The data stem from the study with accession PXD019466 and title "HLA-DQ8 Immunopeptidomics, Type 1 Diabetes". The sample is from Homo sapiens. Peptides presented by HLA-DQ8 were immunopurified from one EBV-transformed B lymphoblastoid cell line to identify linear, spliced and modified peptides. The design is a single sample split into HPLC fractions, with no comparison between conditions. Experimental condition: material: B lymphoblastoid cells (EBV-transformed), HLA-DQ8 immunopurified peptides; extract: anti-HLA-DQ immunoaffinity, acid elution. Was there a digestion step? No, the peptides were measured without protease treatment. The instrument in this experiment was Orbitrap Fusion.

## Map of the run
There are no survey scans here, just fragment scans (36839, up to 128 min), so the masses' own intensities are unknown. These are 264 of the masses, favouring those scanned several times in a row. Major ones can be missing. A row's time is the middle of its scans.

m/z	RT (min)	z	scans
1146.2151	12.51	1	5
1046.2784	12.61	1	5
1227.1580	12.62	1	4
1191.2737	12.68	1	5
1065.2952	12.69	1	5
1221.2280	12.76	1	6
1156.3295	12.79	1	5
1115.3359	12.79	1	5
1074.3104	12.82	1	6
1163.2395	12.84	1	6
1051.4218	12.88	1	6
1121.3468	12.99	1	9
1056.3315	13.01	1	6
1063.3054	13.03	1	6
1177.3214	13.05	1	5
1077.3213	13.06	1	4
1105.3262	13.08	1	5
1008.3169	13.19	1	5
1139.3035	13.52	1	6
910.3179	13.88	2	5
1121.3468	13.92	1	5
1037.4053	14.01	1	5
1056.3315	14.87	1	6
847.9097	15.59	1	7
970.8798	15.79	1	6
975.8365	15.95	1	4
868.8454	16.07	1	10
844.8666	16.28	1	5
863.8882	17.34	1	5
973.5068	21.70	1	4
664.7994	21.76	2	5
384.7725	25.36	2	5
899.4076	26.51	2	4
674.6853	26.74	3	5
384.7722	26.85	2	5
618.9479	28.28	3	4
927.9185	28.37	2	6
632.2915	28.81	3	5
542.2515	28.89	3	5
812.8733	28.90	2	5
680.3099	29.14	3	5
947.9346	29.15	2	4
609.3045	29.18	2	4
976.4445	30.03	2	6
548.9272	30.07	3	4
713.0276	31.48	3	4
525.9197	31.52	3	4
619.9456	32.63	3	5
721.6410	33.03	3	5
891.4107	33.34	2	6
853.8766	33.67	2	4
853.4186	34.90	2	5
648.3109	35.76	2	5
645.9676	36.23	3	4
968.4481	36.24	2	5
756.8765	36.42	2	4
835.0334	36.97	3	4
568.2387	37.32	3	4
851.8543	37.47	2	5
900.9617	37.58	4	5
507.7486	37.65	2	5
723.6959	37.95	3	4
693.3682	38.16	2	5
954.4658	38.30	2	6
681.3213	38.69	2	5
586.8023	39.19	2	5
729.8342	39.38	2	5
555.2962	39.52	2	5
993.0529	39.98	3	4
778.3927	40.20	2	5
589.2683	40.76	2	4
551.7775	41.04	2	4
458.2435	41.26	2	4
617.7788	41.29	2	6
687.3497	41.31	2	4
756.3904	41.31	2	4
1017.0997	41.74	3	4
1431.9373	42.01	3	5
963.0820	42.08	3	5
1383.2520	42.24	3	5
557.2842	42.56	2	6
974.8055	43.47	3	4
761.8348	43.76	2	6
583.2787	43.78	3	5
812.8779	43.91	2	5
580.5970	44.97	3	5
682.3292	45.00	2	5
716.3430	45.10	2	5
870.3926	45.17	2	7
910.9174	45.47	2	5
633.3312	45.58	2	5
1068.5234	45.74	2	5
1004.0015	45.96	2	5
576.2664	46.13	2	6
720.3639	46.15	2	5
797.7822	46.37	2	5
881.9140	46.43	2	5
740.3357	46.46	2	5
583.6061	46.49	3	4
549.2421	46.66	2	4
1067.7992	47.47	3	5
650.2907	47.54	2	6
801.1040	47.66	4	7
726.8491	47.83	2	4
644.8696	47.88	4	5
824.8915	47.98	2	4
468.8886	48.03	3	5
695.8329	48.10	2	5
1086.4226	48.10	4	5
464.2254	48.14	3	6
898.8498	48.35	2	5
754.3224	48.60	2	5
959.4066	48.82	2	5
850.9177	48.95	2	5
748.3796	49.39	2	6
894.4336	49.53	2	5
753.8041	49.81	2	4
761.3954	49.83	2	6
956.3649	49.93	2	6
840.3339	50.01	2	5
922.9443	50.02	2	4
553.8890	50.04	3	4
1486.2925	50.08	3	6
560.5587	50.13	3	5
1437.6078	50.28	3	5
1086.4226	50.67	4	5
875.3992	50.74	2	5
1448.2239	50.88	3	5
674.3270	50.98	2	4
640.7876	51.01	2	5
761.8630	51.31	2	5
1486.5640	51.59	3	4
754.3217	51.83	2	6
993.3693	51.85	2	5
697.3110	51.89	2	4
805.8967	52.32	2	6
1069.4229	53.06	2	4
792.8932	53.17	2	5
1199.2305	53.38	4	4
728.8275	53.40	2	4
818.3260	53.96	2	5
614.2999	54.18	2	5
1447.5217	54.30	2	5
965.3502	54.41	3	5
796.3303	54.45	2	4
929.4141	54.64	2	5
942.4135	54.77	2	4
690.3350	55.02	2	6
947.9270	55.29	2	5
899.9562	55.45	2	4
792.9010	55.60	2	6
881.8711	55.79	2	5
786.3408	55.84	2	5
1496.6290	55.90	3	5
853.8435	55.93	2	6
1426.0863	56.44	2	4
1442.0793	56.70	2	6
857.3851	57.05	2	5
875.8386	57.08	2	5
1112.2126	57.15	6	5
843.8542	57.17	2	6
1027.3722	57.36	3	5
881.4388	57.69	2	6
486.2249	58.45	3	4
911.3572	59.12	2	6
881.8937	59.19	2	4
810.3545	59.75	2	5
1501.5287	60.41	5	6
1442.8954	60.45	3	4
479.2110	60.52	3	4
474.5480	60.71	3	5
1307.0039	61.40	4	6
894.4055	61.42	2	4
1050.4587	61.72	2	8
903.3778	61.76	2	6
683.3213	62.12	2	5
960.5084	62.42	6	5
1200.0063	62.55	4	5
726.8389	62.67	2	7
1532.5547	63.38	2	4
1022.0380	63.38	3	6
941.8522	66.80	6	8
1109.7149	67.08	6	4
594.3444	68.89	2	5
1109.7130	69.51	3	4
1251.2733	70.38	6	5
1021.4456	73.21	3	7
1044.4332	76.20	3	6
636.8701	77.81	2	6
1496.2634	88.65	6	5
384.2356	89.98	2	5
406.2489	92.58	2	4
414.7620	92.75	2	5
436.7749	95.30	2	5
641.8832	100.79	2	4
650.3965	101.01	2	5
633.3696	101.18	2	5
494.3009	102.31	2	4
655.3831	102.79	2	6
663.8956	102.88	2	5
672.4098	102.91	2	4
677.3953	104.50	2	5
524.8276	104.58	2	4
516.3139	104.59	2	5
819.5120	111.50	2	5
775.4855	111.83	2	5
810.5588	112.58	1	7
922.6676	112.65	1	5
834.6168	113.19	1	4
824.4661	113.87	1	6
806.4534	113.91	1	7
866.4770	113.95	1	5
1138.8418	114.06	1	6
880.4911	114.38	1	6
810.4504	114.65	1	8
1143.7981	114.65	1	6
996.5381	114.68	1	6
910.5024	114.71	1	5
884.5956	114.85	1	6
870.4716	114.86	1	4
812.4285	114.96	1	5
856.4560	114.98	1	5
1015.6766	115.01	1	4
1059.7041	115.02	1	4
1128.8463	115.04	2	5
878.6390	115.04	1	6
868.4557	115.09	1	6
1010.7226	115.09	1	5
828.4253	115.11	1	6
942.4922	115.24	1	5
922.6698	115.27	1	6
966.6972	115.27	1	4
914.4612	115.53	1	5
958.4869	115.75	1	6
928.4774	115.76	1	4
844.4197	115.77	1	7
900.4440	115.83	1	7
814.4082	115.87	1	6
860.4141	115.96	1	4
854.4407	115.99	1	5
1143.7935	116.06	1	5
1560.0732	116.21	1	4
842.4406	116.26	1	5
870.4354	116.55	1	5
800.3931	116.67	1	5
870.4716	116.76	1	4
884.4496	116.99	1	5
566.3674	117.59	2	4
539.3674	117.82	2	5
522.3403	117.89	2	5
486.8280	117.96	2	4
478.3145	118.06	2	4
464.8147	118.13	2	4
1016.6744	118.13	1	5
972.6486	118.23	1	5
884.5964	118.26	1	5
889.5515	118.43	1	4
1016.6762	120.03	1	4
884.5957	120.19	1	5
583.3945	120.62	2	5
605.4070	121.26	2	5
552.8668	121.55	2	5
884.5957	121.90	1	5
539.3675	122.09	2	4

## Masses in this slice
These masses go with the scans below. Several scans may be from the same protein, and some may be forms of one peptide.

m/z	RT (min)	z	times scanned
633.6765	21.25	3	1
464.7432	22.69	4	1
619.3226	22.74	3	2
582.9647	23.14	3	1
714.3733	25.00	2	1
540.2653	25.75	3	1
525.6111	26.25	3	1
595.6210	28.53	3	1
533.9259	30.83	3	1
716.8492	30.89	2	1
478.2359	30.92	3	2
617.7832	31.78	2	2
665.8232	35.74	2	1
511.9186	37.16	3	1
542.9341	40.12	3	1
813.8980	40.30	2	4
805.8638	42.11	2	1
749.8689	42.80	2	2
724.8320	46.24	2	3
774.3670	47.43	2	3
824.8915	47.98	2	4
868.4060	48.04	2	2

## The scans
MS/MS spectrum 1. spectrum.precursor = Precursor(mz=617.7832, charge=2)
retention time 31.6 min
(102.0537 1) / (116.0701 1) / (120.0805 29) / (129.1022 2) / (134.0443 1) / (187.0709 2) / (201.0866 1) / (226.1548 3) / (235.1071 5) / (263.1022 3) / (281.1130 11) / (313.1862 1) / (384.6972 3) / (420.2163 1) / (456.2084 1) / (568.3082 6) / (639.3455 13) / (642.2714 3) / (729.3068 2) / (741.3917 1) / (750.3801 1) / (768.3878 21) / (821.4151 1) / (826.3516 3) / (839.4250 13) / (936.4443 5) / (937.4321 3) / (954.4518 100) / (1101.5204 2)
Possible identities:
* KPSPSAAEADFD (confidence 0.99)
Ions assigned:
  134.0443 y1
  281.1130 y2
  226.1548 b2
  313.1862 b3
  568.3082 b6
  639.3455 b7
  768.3878 b8
  384.6972 b8 2+
  839.4250 b9
  420.2163 b9 2+
  954.4518 b10
  1101.5204 b11
  263.1022 y2-H2O
  750.3801 b8-H2O
  821.4151 b9-H2O
  936.4443 b10-H2O
  937.4321 b10-NH3
  187.0709 internal-AD
  201.0866 internal-AE
  456.2084 internal-PSAAE
  102.0537 immonium E
  120.0805 immonium F

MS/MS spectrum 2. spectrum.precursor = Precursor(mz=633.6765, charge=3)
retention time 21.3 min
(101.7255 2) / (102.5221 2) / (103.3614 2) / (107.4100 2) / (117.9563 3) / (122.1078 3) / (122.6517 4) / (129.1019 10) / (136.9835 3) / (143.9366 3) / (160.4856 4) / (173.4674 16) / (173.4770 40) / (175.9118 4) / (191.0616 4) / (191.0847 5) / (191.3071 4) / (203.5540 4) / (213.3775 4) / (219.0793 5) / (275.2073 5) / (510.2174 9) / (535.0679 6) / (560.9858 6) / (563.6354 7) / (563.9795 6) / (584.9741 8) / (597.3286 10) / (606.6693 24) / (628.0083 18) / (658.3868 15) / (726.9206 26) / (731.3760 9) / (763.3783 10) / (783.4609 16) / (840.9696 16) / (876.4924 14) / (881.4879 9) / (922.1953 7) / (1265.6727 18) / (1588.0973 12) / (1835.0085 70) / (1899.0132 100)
Possible identities:
* M[Oxidation]ADLHTARLENEKVKK (confidence 0.90)
Ions assigned:
  275.2073 y2
  658.3868 y11 2+
  726.9206 y12 2+
  783.4609 y13 2+
  840.9696 y14 2+
  560.9858 y14 3+
  876.4924 y15 2+
  219.0793 b2
  763.3783 b13 2+
  129.1019 y1-H2O
  191.0847 a2
  1899.0132 precursor

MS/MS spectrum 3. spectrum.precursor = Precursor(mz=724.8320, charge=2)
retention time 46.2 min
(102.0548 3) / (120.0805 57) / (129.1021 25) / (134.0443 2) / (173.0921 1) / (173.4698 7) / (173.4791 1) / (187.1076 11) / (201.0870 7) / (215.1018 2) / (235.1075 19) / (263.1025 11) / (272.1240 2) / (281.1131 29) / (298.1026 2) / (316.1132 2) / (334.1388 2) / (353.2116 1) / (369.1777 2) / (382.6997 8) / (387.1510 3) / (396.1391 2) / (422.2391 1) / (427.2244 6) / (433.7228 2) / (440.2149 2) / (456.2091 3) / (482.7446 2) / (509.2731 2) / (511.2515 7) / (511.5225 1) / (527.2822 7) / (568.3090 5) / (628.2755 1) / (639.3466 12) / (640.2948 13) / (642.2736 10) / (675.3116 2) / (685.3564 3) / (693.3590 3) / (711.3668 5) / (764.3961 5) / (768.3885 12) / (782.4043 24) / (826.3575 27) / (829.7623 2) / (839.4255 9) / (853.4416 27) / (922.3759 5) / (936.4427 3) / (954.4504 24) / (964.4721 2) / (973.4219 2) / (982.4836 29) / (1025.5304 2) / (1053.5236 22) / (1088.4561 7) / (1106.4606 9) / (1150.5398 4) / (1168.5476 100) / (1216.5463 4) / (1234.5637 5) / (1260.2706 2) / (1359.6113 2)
Against scan 1, the neutral mass is about 214.10 Da heavier. Shared peaks include scan 1's y1 and y2. Shifted by that mass: that scan's b3 to 527.2822 (b5 here), b6 to 782.4043 (b8 here), b7 to 853.4416 (b9 here), b8 to 982.4836 (b10 here), b9 to 1053.5236 (b11 here).
Possible identities:
* DVKPSPSAAEADFD (confidence 0.99)
Ions assigned:
  134.0443 y1
  281.1131 y2
  396.1391 y3
  922.3759 y9
  1106.4606 y11
  1234.5637 y12
  215.1018 b2
  527.2822 b5
  711.3668 b7
  782.4043 b8
  853.4416 b9
  427.2244 b9 2+
  982.4836 b10
  1053.5236 b11
  1168.5476 b12
  263.1025 y2-H2O
  1088.4561 y11-H2O
  1216.5463 y12-H2O
  422.2391 b4-H2O
  509.2731 b5-H2O
  693.3590 b7-H2O
  764.3961 b8-H2O
  382.6997 b8-H2O 2+
  964.4721 b10-H2O
  482.7446 b10-H2O 2+
  1150.5398 b12-H2O
  187.1076 a2
  1025.5304 a11
  173.0921 internal-AE-CO
  201.0870 internal-AE
  272.1240 internal-SPS
  298.1026 internal-EAD-H2O
  316.1132 internal-EAD
  334.1388 internal-ADF
  369.1777 internal-PSPS
  387.1510 internal-AEAD
  440.2149 internal-PSPSA
  456.2091 internal-PSAAE
  511.2515 internal-PSPSAA
  102.0548 immonium E
  120.0805 immonium F

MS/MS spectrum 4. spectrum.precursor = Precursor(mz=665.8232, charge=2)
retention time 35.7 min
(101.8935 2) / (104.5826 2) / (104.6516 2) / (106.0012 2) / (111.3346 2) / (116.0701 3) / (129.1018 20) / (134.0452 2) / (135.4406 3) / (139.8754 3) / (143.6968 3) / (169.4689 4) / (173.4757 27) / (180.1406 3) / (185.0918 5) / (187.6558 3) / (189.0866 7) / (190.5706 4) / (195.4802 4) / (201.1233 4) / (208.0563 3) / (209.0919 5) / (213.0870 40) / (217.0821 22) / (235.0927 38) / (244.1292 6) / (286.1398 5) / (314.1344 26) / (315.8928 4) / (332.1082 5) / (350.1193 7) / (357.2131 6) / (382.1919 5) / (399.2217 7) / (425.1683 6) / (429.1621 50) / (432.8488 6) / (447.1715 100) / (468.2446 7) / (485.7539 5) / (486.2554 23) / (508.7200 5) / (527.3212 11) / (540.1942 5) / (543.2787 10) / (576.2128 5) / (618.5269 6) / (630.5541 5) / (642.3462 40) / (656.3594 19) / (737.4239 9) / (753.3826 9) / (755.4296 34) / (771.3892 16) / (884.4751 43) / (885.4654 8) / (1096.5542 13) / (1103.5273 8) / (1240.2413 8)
Possible identities:
* IDKEGVIEPDTD (confidence 0.99)
Ions assigned:
  134.0452 y1
  235.0927 y2
  350.1193 y3
  447.1715 y4
  576.2128 y5
  357.2131 b3
  486.2554 b4
  543.2787 b5
  642.3462 b6
  755.4296 b7
  884.4751 b8
  1096.5542 b10
  217.0821 y2-H2O
  332.1082 y3-H2O
  429.1621 y4-H2O
  468.2446 b4-H2O
  737.4239 b7-H2O
  201.1233 a2
  185.0918 internal-PD-CO
  213.0870 internal-PD
  244.1292 internal-DK
  286.1398 internal-EGV
  314.1344 internal-PDT
  399.2217 internal-EGVI

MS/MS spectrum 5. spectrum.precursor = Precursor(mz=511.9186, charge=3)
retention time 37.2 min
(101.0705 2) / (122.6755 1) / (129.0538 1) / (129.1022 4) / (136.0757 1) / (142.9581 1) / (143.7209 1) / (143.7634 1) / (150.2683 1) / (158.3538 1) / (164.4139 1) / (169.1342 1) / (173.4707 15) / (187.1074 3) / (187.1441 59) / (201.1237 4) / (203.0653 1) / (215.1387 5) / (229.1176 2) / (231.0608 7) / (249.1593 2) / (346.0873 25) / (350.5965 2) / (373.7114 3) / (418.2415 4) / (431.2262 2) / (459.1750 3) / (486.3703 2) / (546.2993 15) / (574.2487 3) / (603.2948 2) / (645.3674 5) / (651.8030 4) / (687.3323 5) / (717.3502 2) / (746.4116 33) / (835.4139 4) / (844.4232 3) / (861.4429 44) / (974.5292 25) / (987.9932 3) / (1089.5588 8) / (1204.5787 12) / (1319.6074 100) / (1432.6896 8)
Possible identities:
* TLDDDLDTVQRDK (confidence 0.99)
Ions assigned:
  418.2415 y3
  546.2993 y4
  645.3674 y5
  746.4116 y6
  373.7114 y6 2+
  861.4429 y7
  431.2262 y7 2+
  974.5292 y8
  1089.5588 y9
  1204.5787 y10
  1319.6074 y11
  1432.6896 y12
  215.1387 b2
  129.1022 y1-H2O
  844.4232 y7-NH3
  187.1441 a2
  201.1237 internal-TV
  203.0653 internal-DD-CO
  229.1176 internal-LD
  231.0608 internal-DD
  346.0873 internal-DDD
  459.1750 internal-LDDD
  101.0705 immonium Q

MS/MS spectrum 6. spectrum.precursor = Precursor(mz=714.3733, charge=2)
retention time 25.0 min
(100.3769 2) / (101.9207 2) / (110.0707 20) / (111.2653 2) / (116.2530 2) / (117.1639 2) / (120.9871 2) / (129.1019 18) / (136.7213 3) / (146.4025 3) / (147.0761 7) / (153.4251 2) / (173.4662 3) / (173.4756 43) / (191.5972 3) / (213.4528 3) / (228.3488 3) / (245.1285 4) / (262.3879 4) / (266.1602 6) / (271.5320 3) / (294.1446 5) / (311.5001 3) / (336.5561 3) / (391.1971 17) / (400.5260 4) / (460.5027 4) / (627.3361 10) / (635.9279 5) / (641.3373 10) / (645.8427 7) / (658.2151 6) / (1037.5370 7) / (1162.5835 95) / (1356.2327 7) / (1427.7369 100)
Possible identities:
* HKGEIRGASTPFQ (confidence 0.90)
Ions assigned:
  147.0761 y1
  294.1446 y2
  391.1971 y3
  1162.5835 y11
  645.8427 y12 2+
  266.1602 b2
  641.3373 b12 2+
  1427.7369 precursor
  245.1285 internal-PF
  110.0707 immonium H

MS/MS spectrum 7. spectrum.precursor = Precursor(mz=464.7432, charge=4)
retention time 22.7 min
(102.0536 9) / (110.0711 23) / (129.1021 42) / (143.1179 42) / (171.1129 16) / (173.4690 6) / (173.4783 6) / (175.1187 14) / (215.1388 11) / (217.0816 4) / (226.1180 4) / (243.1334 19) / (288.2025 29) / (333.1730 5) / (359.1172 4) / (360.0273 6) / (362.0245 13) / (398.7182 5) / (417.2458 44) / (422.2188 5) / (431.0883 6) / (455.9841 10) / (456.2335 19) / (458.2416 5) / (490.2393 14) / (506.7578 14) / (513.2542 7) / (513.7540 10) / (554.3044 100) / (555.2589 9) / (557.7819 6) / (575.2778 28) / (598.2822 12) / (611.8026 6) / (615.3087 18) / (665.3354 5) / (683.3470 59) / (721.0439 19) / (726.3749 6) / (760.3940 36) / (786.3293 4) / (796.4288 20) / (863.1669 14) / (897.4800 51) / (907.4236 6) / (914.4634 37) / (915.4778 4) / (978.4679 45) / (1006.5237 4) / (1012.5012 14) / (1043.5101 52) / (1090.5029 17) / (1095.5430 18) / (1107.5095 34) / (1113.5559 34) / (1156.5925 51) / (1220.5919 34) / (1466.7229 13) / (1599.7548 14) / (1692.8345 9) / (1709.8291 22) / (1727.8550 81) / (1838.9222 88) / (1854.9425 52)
Possible identities:
* KKDQDKTDTLEHELR (confidence 0.99)
Ions assigned:
  175.1187 y1
  288.2025 y2
  417.2458 y3
  554.3044 y4
  683.3470 y5
  796.4288 y6
  398.7182 y6 2+
  897.4800 y7
  1012.5012 y8
  506.7578 y8 2+
  1113.5559 y9
  1599.7548 y13
  1727.8550 y14
  129.1021 b2 2+
  615.3087 b5
  665.3354 y5-H2O
  333.1730 y5-H2O 2+
  1095.5430 y9-H2O
  1466.7229 y12-H2O
  1709.8291 y14-H2O
  598.2822 b5-NH3
  726.3749 b6-NH3
  1156.5925 b10-NH3
  215.1388 internal-TL
  217.0816 internal-TD
  243.1334 internal-LE
  359.1172 internal-DQD
  102.0536 immonium E
  110.0711 immonium H
Likely interfering peptide: AVIEAM[Oxidation]GKAEAER (3+), giving b2 171.1129, y5 575.2778, y7 760.3940, y8 907.4236, y9 978.4679, y10 1107.5095, y11 1220.5919

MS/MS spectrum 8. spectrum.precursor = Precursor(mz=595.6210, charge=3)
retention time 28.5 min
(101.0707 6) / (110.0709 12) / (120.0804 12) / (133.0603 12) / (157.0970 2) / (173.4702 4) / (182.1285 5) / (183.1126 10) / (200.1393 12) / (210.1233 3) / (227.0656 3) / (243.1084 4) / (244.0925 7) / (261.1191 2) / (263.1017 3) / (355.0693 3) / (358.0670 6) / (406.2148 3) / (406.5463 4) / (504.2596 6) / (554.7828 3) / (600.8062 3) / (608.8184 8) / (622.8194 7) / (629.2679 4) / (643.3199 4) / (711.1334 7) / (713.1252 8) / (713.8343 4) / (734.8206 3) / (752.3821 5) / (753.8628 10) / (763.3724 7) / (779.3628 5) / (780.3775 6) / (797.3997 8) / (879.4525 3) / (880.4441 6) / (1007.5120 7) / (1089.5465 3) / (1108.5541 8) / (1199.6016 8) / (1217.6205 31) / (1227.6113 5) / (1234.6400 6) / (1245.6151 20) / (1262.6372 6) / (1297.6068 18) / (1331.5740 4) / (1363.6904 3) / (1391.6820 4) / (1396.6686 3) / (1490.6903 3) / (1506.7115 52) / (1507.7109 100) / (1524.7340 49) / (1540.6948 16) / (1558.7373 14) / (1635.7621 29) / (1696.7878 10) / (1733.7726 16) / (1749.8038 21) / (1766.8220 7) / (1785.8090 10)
Possible identities:
* QVFERHVQTHFDQN (confidence 0.90)
Ions assigned:
  133.0603 y1
  261.1191 y2
  779.3628 y12 2+
  797.3997 b6
  1262.6372 b10
  1524.7340 b12
  243.1084 y2-H2O
  244.0925 y2-NH3
  1540.6948 y12-NH3
  210.1233 b2-H2O
  643.3199 b5-NH3
  780.3775 b6-NH3
  879.4525 b7-NH3
  1007.5120 b8-NH3
  504.2596 b8-NH3 2+
  1108.5541 b9-NH3
  554.7828 b9-NH3 2+
  1245.6151 b10-NH3
  622.8194 b10-H2O 2+
  1506.7115 b12-H2O
  1507.7109 b12-NH3
  753.8628 b12-H2O 2+
  1635.7621 b13-NH3
  101.0707 a1
  200.1393 a2
  1234.6400 a10
  263.1017 internal-FD
  110.0709 immonium H
  120.0804 immonium F

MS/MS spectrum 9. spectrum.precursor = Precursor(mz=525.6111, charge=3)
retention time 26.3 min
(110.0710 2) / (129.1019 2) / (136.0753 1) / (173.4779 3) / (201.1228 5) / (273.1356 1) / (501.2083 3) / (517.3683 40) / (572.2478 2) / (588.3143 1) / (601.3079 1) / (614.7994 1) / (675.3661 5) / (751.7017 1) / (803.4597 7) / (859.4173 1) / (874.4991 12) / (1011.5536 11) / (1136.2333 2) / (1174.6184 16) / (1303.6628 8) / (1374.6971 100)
Possible identities:
* SLAEYHAKASEQLK (confidence 0.99)
Ions assigned:
  675.3661 y6
  803.4597 y7
  874.4991 y8
  1011.5536 y9
  1174.6184 y10
  1303.6628 y11
  1374.6971 y12
  201.1228 b2
  129.1019 y1-H2O
  501.2083 internal-AEYH
  110.0710 immonium H
  136.0753 immonium Y

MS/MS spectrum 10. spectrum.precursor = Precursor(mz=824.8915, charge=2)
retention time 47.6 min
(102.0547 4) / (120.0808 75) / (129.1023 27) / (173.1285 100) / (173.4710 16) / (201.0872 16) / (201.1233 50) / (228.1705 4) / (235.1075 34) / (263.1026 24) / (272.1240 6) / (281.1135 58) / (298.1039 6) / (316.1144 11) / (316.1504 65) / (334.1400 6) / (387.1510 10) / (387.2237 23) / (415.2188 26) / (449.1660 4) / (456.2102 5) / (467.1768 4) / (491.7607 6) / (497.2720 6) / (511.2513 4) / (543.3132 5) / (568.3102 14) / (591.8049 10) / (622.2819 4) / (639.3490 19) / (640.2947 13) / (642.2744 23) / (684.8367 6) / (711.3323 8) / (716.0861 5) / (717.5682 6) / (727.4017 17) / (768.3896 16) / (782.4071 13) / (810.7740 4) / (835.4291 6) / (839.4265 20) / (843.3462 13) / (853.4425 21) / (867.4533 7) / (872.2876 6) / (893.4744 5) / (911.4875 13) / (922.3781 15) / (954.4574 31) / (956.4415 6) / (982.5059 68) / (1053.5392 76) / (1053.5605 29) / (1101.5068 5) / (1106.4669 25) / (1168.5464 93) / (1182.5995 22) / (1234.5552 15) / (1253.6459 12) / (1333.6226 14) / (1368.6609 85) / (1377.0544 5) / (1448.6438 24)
Compared with scan 3, this peptide measures about 200.12 Da heavier. Recurring here: that scan's y2, y9, y11 and y12. Moved by the same mass: scan 3's b2 to 415.2188 (b4 here), b5 to 727.4017 (b7 here), b7 to 911.4875 (b9 here), b8 to 982.5059 (b10 here), b9 to 1053.5605 (b11 here).
Possible identities:
* TVDVKPSPSAAEADFD (confidence 0.99)
Ions assigned:
  281.1135 y2
  467.1768 y4
  922.3781 y9
  1106.4669 y11
  1234.5552 y12
  1333.6226 y13
  1448.6438 y14
  201.1233 b2
  316.1504 b3
  415.2188 b4
  543.3132 b5
  727.4017 b7
  911.4875 b9
  982.5059 b10
  491.7607 b10 2+
  1053.5605 b11
  1182.5995 b12
  591.8049 b12 2+
  1253.6459 b13
  1368.6609 b14
  684.8367 b14 2+
  263.1026 y2-H2O
  449.1660 y4-H2O
  893.4744 b9-H2O
  173.1285 a2
  387.2237 a4
  201.0872 internal-AE
  228.1705 internal-VK
  272.1240 internal-SPS
  298.1039 internal-EAD-H2O
  316.1144 internal-EAD
  334.1400 internal-ADF
  387.1510 internal-AEAD
  456.2102 internal-PSAAE
  511.2513 internal-PSPSAA
  102.0547 immonium E
  120.0808 immonium F

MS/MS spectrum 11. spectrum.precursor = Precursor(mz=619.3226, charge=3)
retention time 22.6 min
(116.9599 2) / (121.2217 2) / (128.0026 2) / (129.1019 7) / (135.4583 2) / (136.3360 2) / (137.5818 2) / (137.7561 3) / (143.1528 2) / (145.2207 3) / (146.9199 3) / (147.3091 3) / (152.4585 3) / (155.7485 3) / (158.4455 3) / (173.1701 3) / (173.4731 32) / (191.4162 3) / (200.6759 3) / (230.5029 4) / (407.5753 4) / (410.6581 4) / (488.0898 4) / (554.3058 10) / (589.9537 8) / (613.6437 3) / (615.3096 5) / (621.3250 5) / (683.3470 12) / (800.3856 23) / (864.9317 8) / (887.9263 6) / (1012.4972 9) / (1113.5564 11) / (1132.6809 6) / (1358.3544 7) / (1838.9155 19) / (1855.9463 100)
Same neutral mass as scan 7, in a different charge state and at about the same time. The peaks in common include that scan's b2 2+, b5, y4, y5, y8 and y9.
Possible identities:
* KKDQDKTDTLEHELR (confidence 0.90)
Ions assigned:
  554.3058 y4
  683.3470 y5
  1012.4972 y8
  1113.5564 y9
  621.3250 y10 2+
  800.3856 y13 2+
  129.1019 b2 2+
  615.3096 b5
  613.6437 precursor-NH3 3+
  1855.9463 precursor

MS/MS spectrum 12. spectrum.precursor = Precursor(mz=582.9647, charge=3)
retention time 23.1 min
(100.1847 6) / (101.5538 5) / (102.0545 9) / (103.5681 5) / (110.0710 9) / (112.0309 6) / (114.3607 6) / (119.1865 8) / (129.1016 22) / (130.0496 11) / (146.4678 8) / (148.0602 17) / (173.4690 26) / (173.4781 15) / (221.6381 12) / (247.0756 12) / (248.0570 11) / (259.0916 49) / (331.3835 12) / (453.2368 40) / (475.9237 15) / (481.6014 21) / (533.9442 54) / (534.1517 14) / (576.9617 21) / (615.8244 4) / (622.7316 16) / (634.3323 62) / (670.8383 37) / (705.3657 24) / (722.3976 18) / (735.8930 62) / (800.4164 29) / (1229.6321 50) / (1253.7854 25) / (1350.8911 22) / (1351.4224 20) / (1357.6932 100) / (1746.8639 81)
Possible identities:
* KRFSDATSKAHQLEE (confidence 0.90)
Ions assigned:
  148.0602 y1
  634.3323 b5
  705.3657 b6
  1229.6321 b11
  1357.6932 b12
  735.8930 b13 2+
  800.4164 b14 2+
  130.0496 y1-H2O
  259.0916 y2-H2O
  670.8383 b12-NH3 2+
  576.9617 precursor-H2O 3+
  1746.8639 precursor
  102.0545 immonium E
  110.0710 immonium H

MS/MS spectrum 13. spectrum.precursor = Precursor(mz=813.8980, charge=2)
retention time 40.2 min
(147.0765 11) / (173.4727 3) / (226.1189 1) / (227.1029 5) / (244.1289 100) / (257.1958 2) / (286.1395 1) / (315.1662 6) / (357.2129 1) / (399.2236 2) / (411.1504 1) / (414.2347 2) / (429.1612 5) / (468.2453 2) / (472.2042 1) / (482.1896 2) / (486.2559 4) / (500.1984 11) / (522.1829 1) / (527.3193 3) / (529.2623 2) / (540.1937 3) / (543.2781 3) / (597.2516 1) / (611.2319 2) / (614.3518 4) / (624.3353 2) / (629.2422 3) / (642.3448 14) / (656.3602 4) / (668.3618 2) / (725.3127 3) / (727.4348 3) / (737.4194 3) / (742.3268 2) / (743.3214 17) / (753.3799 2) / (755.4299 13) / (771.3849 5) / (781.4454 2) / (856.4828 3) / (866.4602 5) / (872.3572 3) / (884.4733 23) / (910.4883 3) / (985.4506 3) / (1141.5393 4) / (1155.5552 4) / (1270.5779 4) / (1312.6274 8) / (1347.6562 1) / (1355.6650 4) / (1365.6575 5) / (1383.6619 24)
Relative to scan 4, the neutral mass is about 296.15 Da heavier. The peaks in common include that scan's b3, b4, b5, b6, b7 and b8. Shifted by that mass: scan 4's y4 to 743.3214 (y7 here), y5 to 872.3572 (y8 here).
Possible identities:
* IDKEGVIEPDTDAPQ (confidence 0.99)
Ions assigned:
  147.0765 y1
  244.1289 y2
  315.1662 y3
  743.3214 y7
  872.3572 y8
  985.4506 y9
  1141.5393 y11
  1270.5779 y12
  357.2129 b3
  486.2559 b4
  543.2781 b5
  642.3448 b6
  755.4299 b7
  884.4733 b8
  1312.6274 b12
  1383.6619 b13
  226.1189 y2-H2O
  227.1029 y2-NH3
  629.2422 y6-NH3
  725.3127 y7-H2O
  468.2453 b4-H2O
  624.3353 b6-H2O
  737.4194 b7-H2O
  866.4602 b8-H2O
  1365.6575 b13-H2O
  614.3518 a6
  727.4348 a7
  856.4828 a8
  1355.6650 a13
  286.1395 internal-EGV
  399.2236 internal-EGVI
  414.2347 internal-KEGV
  429.1612 internal-PDTD
  500.1984 internal-PDTDA
  597.2516 internal-PDTDAP

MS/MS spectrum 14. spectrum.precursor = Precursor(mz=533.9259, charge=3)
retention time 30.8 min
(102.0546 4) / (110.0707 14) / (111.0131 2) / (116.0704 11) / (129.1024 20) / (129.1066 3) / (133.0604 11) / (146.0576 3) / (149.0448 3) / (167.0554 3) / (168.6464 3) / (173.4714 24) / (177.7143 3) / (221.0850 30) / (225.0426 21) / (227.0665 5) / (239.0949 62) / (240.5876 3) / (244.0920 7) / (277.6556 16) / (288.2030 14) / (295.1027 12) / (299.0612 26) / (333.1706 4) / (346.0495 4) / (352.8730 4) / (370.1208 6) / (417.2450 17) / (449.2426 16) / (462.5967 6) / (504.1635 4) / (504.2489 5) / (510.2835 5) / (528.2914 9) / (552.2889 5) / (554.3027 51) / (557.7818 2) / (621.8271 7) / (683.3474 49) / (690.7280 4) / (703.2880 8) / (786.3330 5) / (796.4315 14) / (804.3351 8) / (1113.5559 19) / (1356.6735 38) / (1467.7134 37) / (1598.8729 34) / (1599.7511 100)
Relative to scan 7, the neutral mass is about 256.19 Da lighter. The peaks in common include that scan's y2, y3, y4, y5, y6 and y9.
Possible identities:
* DQDKTDTLEHELR (confidence 0.99)
Ions assigned:
  288.2030 y2
  417.2450 y3
  554.3027 y4
  277.6556 y4 2+
  683.3474 y5
  796.4315 y6
  449.2426 y7 2+
  1113.5559 y9
  1356.6735 y11
  244.0920 b2
  703.2880 b6
  804.3351 b7
  333.1706 y5-H2O 2+
  1467.7134 y12-NH3
  227.0665 b2-NH3
  786.3330 b7-H2O
  1599.7511 precursor
  102.0546 immonium E
  110.0707 immonium H

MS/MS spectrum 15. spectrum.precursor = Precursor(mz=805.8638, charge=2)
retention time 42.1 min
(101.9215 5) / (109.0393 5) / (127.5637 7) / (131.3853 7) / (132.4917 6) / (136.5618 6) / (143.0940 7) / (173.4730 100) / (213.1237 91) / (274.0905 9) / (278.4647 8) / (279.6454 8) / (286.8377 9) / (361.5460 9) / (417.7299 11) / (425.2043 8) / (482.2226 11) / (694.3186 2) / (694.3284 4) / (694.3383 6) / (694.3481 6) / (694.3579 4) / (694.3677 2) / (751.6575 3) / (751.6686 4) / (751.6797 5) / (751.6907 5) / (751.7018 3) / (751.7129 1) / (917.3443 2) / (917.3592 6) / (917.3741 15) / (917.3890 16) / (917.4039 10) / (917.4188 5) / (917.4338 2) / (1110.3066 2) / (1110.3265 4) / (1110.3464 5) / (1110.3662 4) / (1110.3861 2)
Possible identities:
* DSKEDENVPTAPDPP (confidence 0.60)
* something unlisted (confidence 0.40)
Ions assigned:
  213.1237 y2
  425.2043 y4
  694.3383 y7
  917.3890 b8
  482.2226 internal-PTAPD

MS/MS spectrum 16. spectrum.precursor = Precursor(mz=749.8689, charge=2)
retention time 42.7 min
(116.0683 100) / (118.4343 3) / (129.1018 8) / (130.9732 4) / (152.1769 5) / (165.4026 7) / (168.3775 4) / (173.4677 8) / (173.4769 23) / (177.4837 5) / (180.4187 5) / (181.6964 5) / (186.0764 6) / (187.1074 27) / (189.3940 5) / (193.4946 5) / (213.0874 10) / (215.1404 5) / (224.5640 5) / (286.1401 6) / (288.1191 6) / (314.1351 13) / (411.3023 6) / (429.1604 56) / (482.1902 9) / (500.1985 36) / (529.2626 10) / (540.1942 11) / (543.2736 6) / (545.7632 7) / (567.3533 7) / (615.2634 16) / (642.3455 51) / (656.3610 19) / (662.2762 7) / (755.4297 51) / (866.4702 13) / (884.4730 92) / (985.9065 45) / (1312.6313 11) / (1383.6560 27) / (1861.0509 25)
Relative to scan 13, this peptide measures about 128.06 Da lighter. Recurring here: scan 13's b5, b6, b7, b8, b12 and b13. Moved by the same mass: that scan's y3 to 187.1074 (y2 here), y7 to 615.2634 (y6 here).
Possible identities:
* IDKEGVIEPDTDAP (confidence 0.90)
Ions assigned:
  187.1074 y2
  615.2634 y6
  543.2736 b5
  642.3455 b6
  755.4297 b7
  884.4730 b8
  1312.6313 b12
  1383.6560 b13
  500.1985 y5-H2O
  866.4702 b8-H2O
  213.0874 internal-PD
  286.1401 internal-EGV
  288.1191 internal-TDA
  314.1351 internal-PDT
  429.1604 internal-PDTD

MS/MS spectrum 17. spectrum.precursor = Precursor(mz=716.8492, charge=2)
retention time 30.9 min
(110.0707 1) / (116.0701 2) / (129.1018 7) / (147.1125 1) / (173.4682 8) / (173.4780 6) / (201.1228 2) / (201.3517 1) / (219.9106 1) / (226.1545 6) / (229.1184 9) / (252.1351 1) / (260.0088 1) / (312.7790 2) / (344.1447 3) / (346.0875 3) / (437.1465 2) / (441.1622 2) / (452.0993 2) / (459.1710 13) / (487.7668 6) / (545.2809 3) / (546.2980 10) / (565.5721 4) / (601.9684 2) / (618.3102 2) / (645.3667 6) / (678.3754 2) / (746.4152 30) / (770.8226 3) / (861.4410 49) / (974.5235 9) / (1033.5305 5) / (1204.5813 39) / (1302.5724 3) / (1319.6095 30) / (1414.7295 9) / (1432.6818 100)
Against scan 5, this peptide measures about 101.05 Da lighter. The peaks in common include that scan's y4, y5, y6, y7, y8, y10 and y11.
Possible identities:
* LDDDLDTVQRDK (confidence 0.99)
Ions assigned:
  147.1125 y1
  546.2980 y4
  645.3667 y5
  746.4152 y6
  861.4410 y7
  974.5235 y8
  487.7668 y8 2+
  545.2809 y9 2+
  1204.5813 y10
  1319.6095 y11
  229.1184 b2
  344.1447 b3
  459.1710 b4
  129.1018 y1-H2O
  1302.5724 y11-NH3
  441.1622 b4-H2O
  201.1228 a2
  1432.6818 precursor
  346.0875 internal-DDD

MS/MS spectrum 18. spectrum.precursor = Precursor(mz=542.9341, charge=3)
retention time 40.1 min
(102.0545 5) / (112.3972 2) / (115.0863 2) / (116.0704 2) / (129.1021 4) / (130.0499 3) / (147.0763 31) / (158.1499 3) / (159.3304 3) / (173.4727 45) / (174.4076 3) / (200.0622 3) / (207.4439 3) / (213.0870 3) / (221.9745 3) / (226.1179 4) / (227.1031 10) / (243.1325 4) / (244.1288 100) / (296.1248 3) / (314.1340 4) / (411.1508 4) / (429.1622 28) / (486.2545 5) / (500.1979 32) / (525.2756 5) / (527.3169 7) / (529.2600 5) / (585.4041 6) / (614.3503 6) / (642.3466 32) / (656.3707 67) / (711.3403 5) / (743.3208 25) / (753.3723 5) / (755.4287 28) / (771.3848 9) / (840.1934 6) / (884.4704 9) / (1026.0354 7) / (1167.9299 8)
The same neutral mass as scan 13, in a different charge state and at about the same time. Shared peaks include that scan's b4, b6, b7, b8, y1, y2 and y7.
Possible identities:
* IDKEGVIEPDTDAPQ (confidence 0.90)
Ions assigned:
  147.0763 y1
  244.1288 y2
  743.3208 y7
  486.2545 b4
  642.3466 b6
  755.4287 b7
  884.4704 b8
  130.0499 y1-NH3
  226.1179 y2-H2O
  227.1031 y2-NH3
  614.3503 a6
  213.0870 internal-PD
  243.1325 internal-IE
  296.1248 internal-PDT-H2O
  314.1340 internal-PDT
  429.1622 internal-PDTD
  500.1979 internal-PDTDA
  102.0545 immonium E

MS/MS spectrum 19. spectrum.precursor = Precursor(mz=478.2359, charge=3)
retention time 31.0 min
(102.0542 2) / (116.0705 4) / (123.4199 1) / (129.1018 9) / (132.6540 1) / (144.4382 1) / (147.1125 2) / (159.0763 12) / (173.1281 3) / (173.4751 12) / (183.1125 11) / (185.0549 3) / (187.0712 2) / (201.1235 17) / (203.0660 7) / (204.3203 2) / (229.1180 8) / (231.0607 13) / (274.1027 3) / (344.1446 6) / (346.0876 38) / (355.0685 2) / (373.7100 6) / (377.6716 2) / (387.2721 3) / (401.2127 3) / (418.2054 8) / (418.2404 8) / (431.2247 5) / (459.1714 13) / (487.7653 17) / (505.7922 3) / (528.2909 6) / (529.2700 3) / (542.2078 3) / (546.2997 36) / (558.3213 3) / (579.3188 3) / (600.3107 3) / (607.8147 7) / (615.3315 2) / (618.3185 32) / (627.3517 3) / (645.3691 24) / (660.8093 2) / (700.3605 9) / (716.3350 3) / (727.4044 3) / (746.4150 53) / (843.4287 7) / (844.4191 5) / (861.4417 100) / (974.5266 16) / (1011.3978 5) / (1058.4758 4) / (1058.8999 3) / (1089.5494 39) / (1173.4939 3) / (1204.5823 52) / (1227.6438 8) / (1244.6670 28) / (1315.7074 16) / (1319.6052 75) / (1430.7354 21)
The same neutral mass as scan 17, at another charge and at about the same time. Recurring here: that scan's y4, y5, y6, y7, y8, y8 2+, y10 and y11.
Possible identities:
* LDDDLDTVQRDK (confidence 0.99)
Ions assigned:
  147.1125 y1
  418.2404 y3
  546.2997 y4
  645.3691 y5
  746.4150 y6
  373.7100 y6 2+
  861.4417 y7
  431.2247 y7 2+
  974.5266 y8
  487.7653 y8 2+
  1089.5494 y9
  1204.5823 y10
  1319.6052 y11
  229.1180 b2
  344.1446 b3
  459.1714 b4
  129.1018 y1-H2O
  401.2127 y3-NH3
  528.2909 y4-H2O
  529.2700 y4-NH3
  627.3517 y5-H2O
  843.4287 y7-H2O
  844.4191 y7-NH3
  201.1235 a2
  203.0660 internal-DD-CO
  231.0607 internal-DD
  346.0876 internal-DDD

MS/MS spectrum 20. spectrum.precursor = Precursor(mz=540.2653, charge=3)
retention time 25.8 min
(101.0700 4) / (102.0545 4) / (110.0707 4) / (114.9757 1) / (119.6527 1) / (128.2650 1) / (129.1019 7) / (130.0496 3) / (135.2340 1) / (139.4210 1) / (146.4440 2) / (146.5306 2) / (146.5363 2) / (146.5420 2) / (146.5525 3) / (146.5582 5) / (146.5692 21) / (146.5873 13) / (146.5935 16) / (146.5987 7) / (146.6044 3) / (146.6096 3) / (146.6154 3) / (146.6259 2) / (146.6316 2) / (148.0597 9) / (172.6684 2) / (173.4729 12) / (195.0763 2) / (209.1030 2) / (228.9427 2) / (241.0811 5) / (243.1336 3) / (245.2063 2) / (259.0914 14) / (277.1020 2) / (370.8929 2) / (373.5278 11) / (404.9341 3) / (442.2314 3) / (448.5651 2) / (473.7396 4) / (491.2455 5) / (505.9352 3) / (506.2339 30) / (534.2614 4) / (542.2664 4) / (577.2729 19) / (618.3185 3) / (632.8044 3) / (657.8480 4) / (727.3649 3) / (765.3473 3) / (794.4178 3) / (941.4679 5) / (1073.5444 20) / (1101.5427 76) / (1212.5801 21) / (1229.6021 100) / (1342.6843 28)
Against scan 12, the neutral mass is about 128.10 Da lighter. Shared peaks include that scan's y1. Moved by the same mass: that scan's b5 to 506.2339 (b4 here), b6 to 577.2729 (b5 here), b11 to 1101.5427 (b10 here), b12 to 1229.6021 (b11 here).
Possible identities:
* RFSDATSKAHQLEE (confidence 0.98)
Ions assigned:
  148.0597 y1
  277.1020 y2
  941.4679 y8
  506.2339 b4
  577.2729 b5
  765.3473 b7
  1101.5427 b10
  1229.6021 b11
  1342.6843 b12
  130.0496 y1-H2O
  259.0914 y2-H2O
  473.7396 b9-H2O 2+
  542.2664 b10-H2O 2+
  1212.5801 b11-NH3
  727.3649 b13-H2O 2+
  1073.5444 a10
  534.2614 precursor-H2O 3+
  209.1030 internal-AH
  243.1336 internal-LE
  101.0700 immonium Q
  102.0545 immonium E
  110.0707 immonium H

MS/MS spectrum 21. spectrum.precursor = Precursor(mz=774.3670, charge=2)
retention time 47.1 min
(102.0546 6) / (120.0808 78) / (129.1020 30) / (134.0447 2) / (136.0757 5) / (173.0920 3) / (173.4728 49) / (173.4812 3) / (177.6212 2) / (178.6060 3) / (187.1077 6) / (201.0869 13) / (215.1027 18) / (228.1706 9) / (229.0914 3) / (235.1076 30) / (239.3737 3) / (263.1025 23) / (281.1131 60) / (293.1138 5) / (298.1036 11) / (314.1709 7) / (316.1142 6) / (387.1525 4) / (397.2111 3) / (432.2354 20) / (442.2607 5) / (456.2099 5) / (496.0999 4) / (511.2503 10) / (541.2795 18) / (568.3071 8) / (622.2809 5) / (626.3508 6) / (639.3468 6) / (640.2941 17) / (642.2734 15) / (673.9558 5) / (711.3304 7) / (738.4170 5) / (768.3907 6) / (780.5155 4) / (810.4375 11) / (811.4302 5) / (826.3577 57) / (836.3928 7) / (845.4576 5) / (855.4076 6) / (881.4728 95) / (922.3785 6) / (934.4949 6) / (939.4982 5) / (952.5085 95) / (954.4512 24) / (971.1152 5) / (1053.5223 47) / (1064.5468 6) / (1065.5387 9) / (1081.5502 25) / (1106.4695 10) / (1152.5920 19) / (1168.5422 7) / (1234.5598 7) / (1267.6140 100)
Against scan 3, the neutral mass is about 99.07 Da heavier. The peaks in common include that scan's y1, y2, y9, y11 and y12. Moved by the same mass: scan 3's b2 to 314.1709 (b3 here), b5 to 626.3508 (b6 here), b7 to 810.4375 (b8 here), b8 to 881.4728 (b9 here), b9 to 952.5085 (b10 here).
Possible identities:
* VDVKPSPSAAEADFD (confidence 0.99)
Ions assigned:
  134.0447 y1
  281.1131 y2
  922.3785 y9
  1106.4695 y11
  1234.5598 y12
  215.1027 b2
  314.1709 b3
  626.3508 b6
  810.4375 b8
  881.4728 b9
  952.5085 b10
  1081.5502 b11
  541.2795 b11 2+
  1152.5920 b12
  1267.6140 b13
  263.1025 y2-H2O
  397.2111 b8-NH3 2+
  432.2354 b9-H2O 2+
  934.4949 b10-H2O
  187.1077 a2
  173.0920 internal-AE-CO
  201.0869 internal-AE
  228.1706 internal-VK
  298.1036 internal-EAD-H2O
  316.1142 internal-EAD
  387.1525 internal-AEAD
  456.2099 internal-PSAAE
  511.2503 internal-PSPSAA
  102.0546 immonium E
  120.0808 immonium F

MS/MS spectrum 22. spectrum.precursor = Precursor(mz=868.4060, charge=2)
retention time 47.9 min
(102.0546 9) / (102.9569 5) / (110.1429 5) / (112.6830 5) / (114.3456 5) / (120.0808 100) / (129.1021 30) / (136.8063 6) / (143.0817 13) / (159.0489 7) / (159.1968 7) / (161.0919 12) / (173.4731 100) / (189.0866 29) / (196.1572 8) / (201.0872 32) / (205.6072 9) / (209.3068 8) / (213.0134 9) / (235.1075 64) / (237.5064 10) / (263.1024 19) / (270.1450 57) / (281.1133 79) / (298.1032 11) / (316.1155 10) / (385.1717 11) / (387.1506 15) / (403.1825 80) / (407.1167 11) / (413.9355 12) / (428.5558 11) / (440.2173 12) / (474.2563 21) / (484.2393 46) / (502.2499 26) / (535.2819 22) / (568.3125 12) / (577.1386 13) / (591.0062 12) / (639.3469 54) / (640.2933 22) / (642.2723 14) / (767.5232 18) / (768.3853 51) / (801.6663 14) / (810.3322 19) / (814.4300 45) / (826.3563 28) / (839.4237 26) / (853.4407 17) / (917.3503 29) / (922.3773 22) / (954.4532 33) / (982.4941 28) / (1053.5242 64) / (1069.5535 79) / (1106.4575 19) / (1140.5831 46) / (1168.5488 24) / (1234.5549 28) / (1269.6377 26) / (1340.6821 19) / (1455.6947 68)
Compared with scan 10, this peptide measures about 87.03 Da heavier. Recurring here: that scan's y2, y9, y11 and y12. Shifted by that mass, divided by the ion's charge: that scan's b3 to 403.1825 (b4 here), b4 to 502.2499 (b5 here), b7 to 814.4300 (b8 here), b10 to 1069.5535 (b11 here), b10 2+ to 535.2819 (b11 2+ here).
Possible identities:
* STVDVKPSPSAAEADFD (confidence 0.99)
Ions assigned:
  281.1133 y2
  922.3773 y9
  1106.4575 y11
  1234.5549 y12
  189.0866 b2
  403.1825 b4
  502.2499 b5
  814.4300 b8
  1069.5535 b11
  535.2819 b11 2+
  1140.5831 b12
  1269.6377 b13
  1340.6821 b14
  1455.6947 b15
  263.1024 y2-H2O
  270.1450 b3-H2O
  385.1717 b4-H2O
  484.2393 b5-H2O
  161.0919 a2
  474.2563 a5
  143.0817 internal-AA
  201.0872 internal-AE
  298.1032 internal-EAD-H2O
  316.1155 internal-EAD
  387.1506 internal-AEAD
  102.0546 immonium E
  120.0808 immonium F

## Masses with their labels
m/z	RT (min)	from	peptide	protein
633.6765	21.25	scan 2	M[Oxidation]ADLHTARLENEKVKK	TAX1BP1
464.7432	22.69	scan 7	KKDQDKTDTLEHELR	TAX1BP1
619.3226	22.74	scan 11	KKDQDKTDTLEHELR	TAX1BP1
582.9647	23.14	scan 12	KRFSDATSKAHQLEE	TAX1BP1
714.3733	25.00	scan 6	HKGEIRGASTPFQ	TAX1BP1
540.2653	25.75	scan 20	RFSDATSKAHQLEE	TAX1BP1
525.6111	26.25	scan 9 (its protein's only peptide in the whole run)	SLAEYHAKASEQLK	APOA1 of Bos taurus, a contaminant (rests on one peptide)
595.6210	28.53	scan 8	QVFERHVQTHFDQN	TAX1BP1
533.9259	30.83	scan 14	DQDKTDTLEHELR	TAX1BP1
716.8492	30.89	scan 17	LDDDLDTVQRDK	SIDT2
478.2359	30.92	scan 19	LDDDLDTVQRDK	SIDT2
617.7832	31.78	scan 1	KPSPSAAEADFD	TAX1BP1
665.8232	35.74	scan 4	IDKEGVIEPDTD	ST13P4 (or a close relative)
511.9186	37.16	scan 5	TLDDDLDTVQRDK	SIDT2
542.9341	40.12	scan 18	IDKEGVIEPDTDAPQ	ST13P4 (or a close relative)
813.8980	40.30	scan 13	IDKEGVIEPDTDAPQ	ST13P4 (or a close relative)
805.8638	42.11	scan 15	DSKEDENVPTAPDPP (uncertain)	TAX1BP1, if the peptide is right
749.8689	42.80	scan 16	IDKEGVIEPDTDAP	ST13P4 (or a close relative)
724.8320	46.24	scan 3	DVKPSPSAAEADFD	TAX1BP1
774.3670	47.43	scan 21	VDVKPSPSAAEADFD	TAX1BP1
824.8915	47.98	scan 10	TVDVKPSPSAAEADFD	TAX1BP1
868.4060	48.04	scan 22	STVDVKPSPSAAEADFD	TAX1BP1

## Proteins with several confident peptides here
- Scans 1, 2, 3, 6, 7, 8, 10, 11, 12, 14, 20, 21 and 22: 12 peptides of Tax1-binding protein 1 (TAX1BP1, Q86VP1). These scans cover residues 107-119, 222-236, 388-403, 418-432, 501-517 and 771-784 of its 789 residues. Scan 15 may belong here too.
- Scans 4, 13, 16 and 18: 3 peptides of Putative protein FAM10A4 (ST13P4, Q8IZP2). These scans cover residues 79-93 of its 240 residues. Each could also come from a close relative.
- Scans 5, 17 and 19: 2 peptides of SID1 transmembrane family member 2 (SIDT2, Q8NBJ9). These scans cover residues 816-828 of its 832 residues.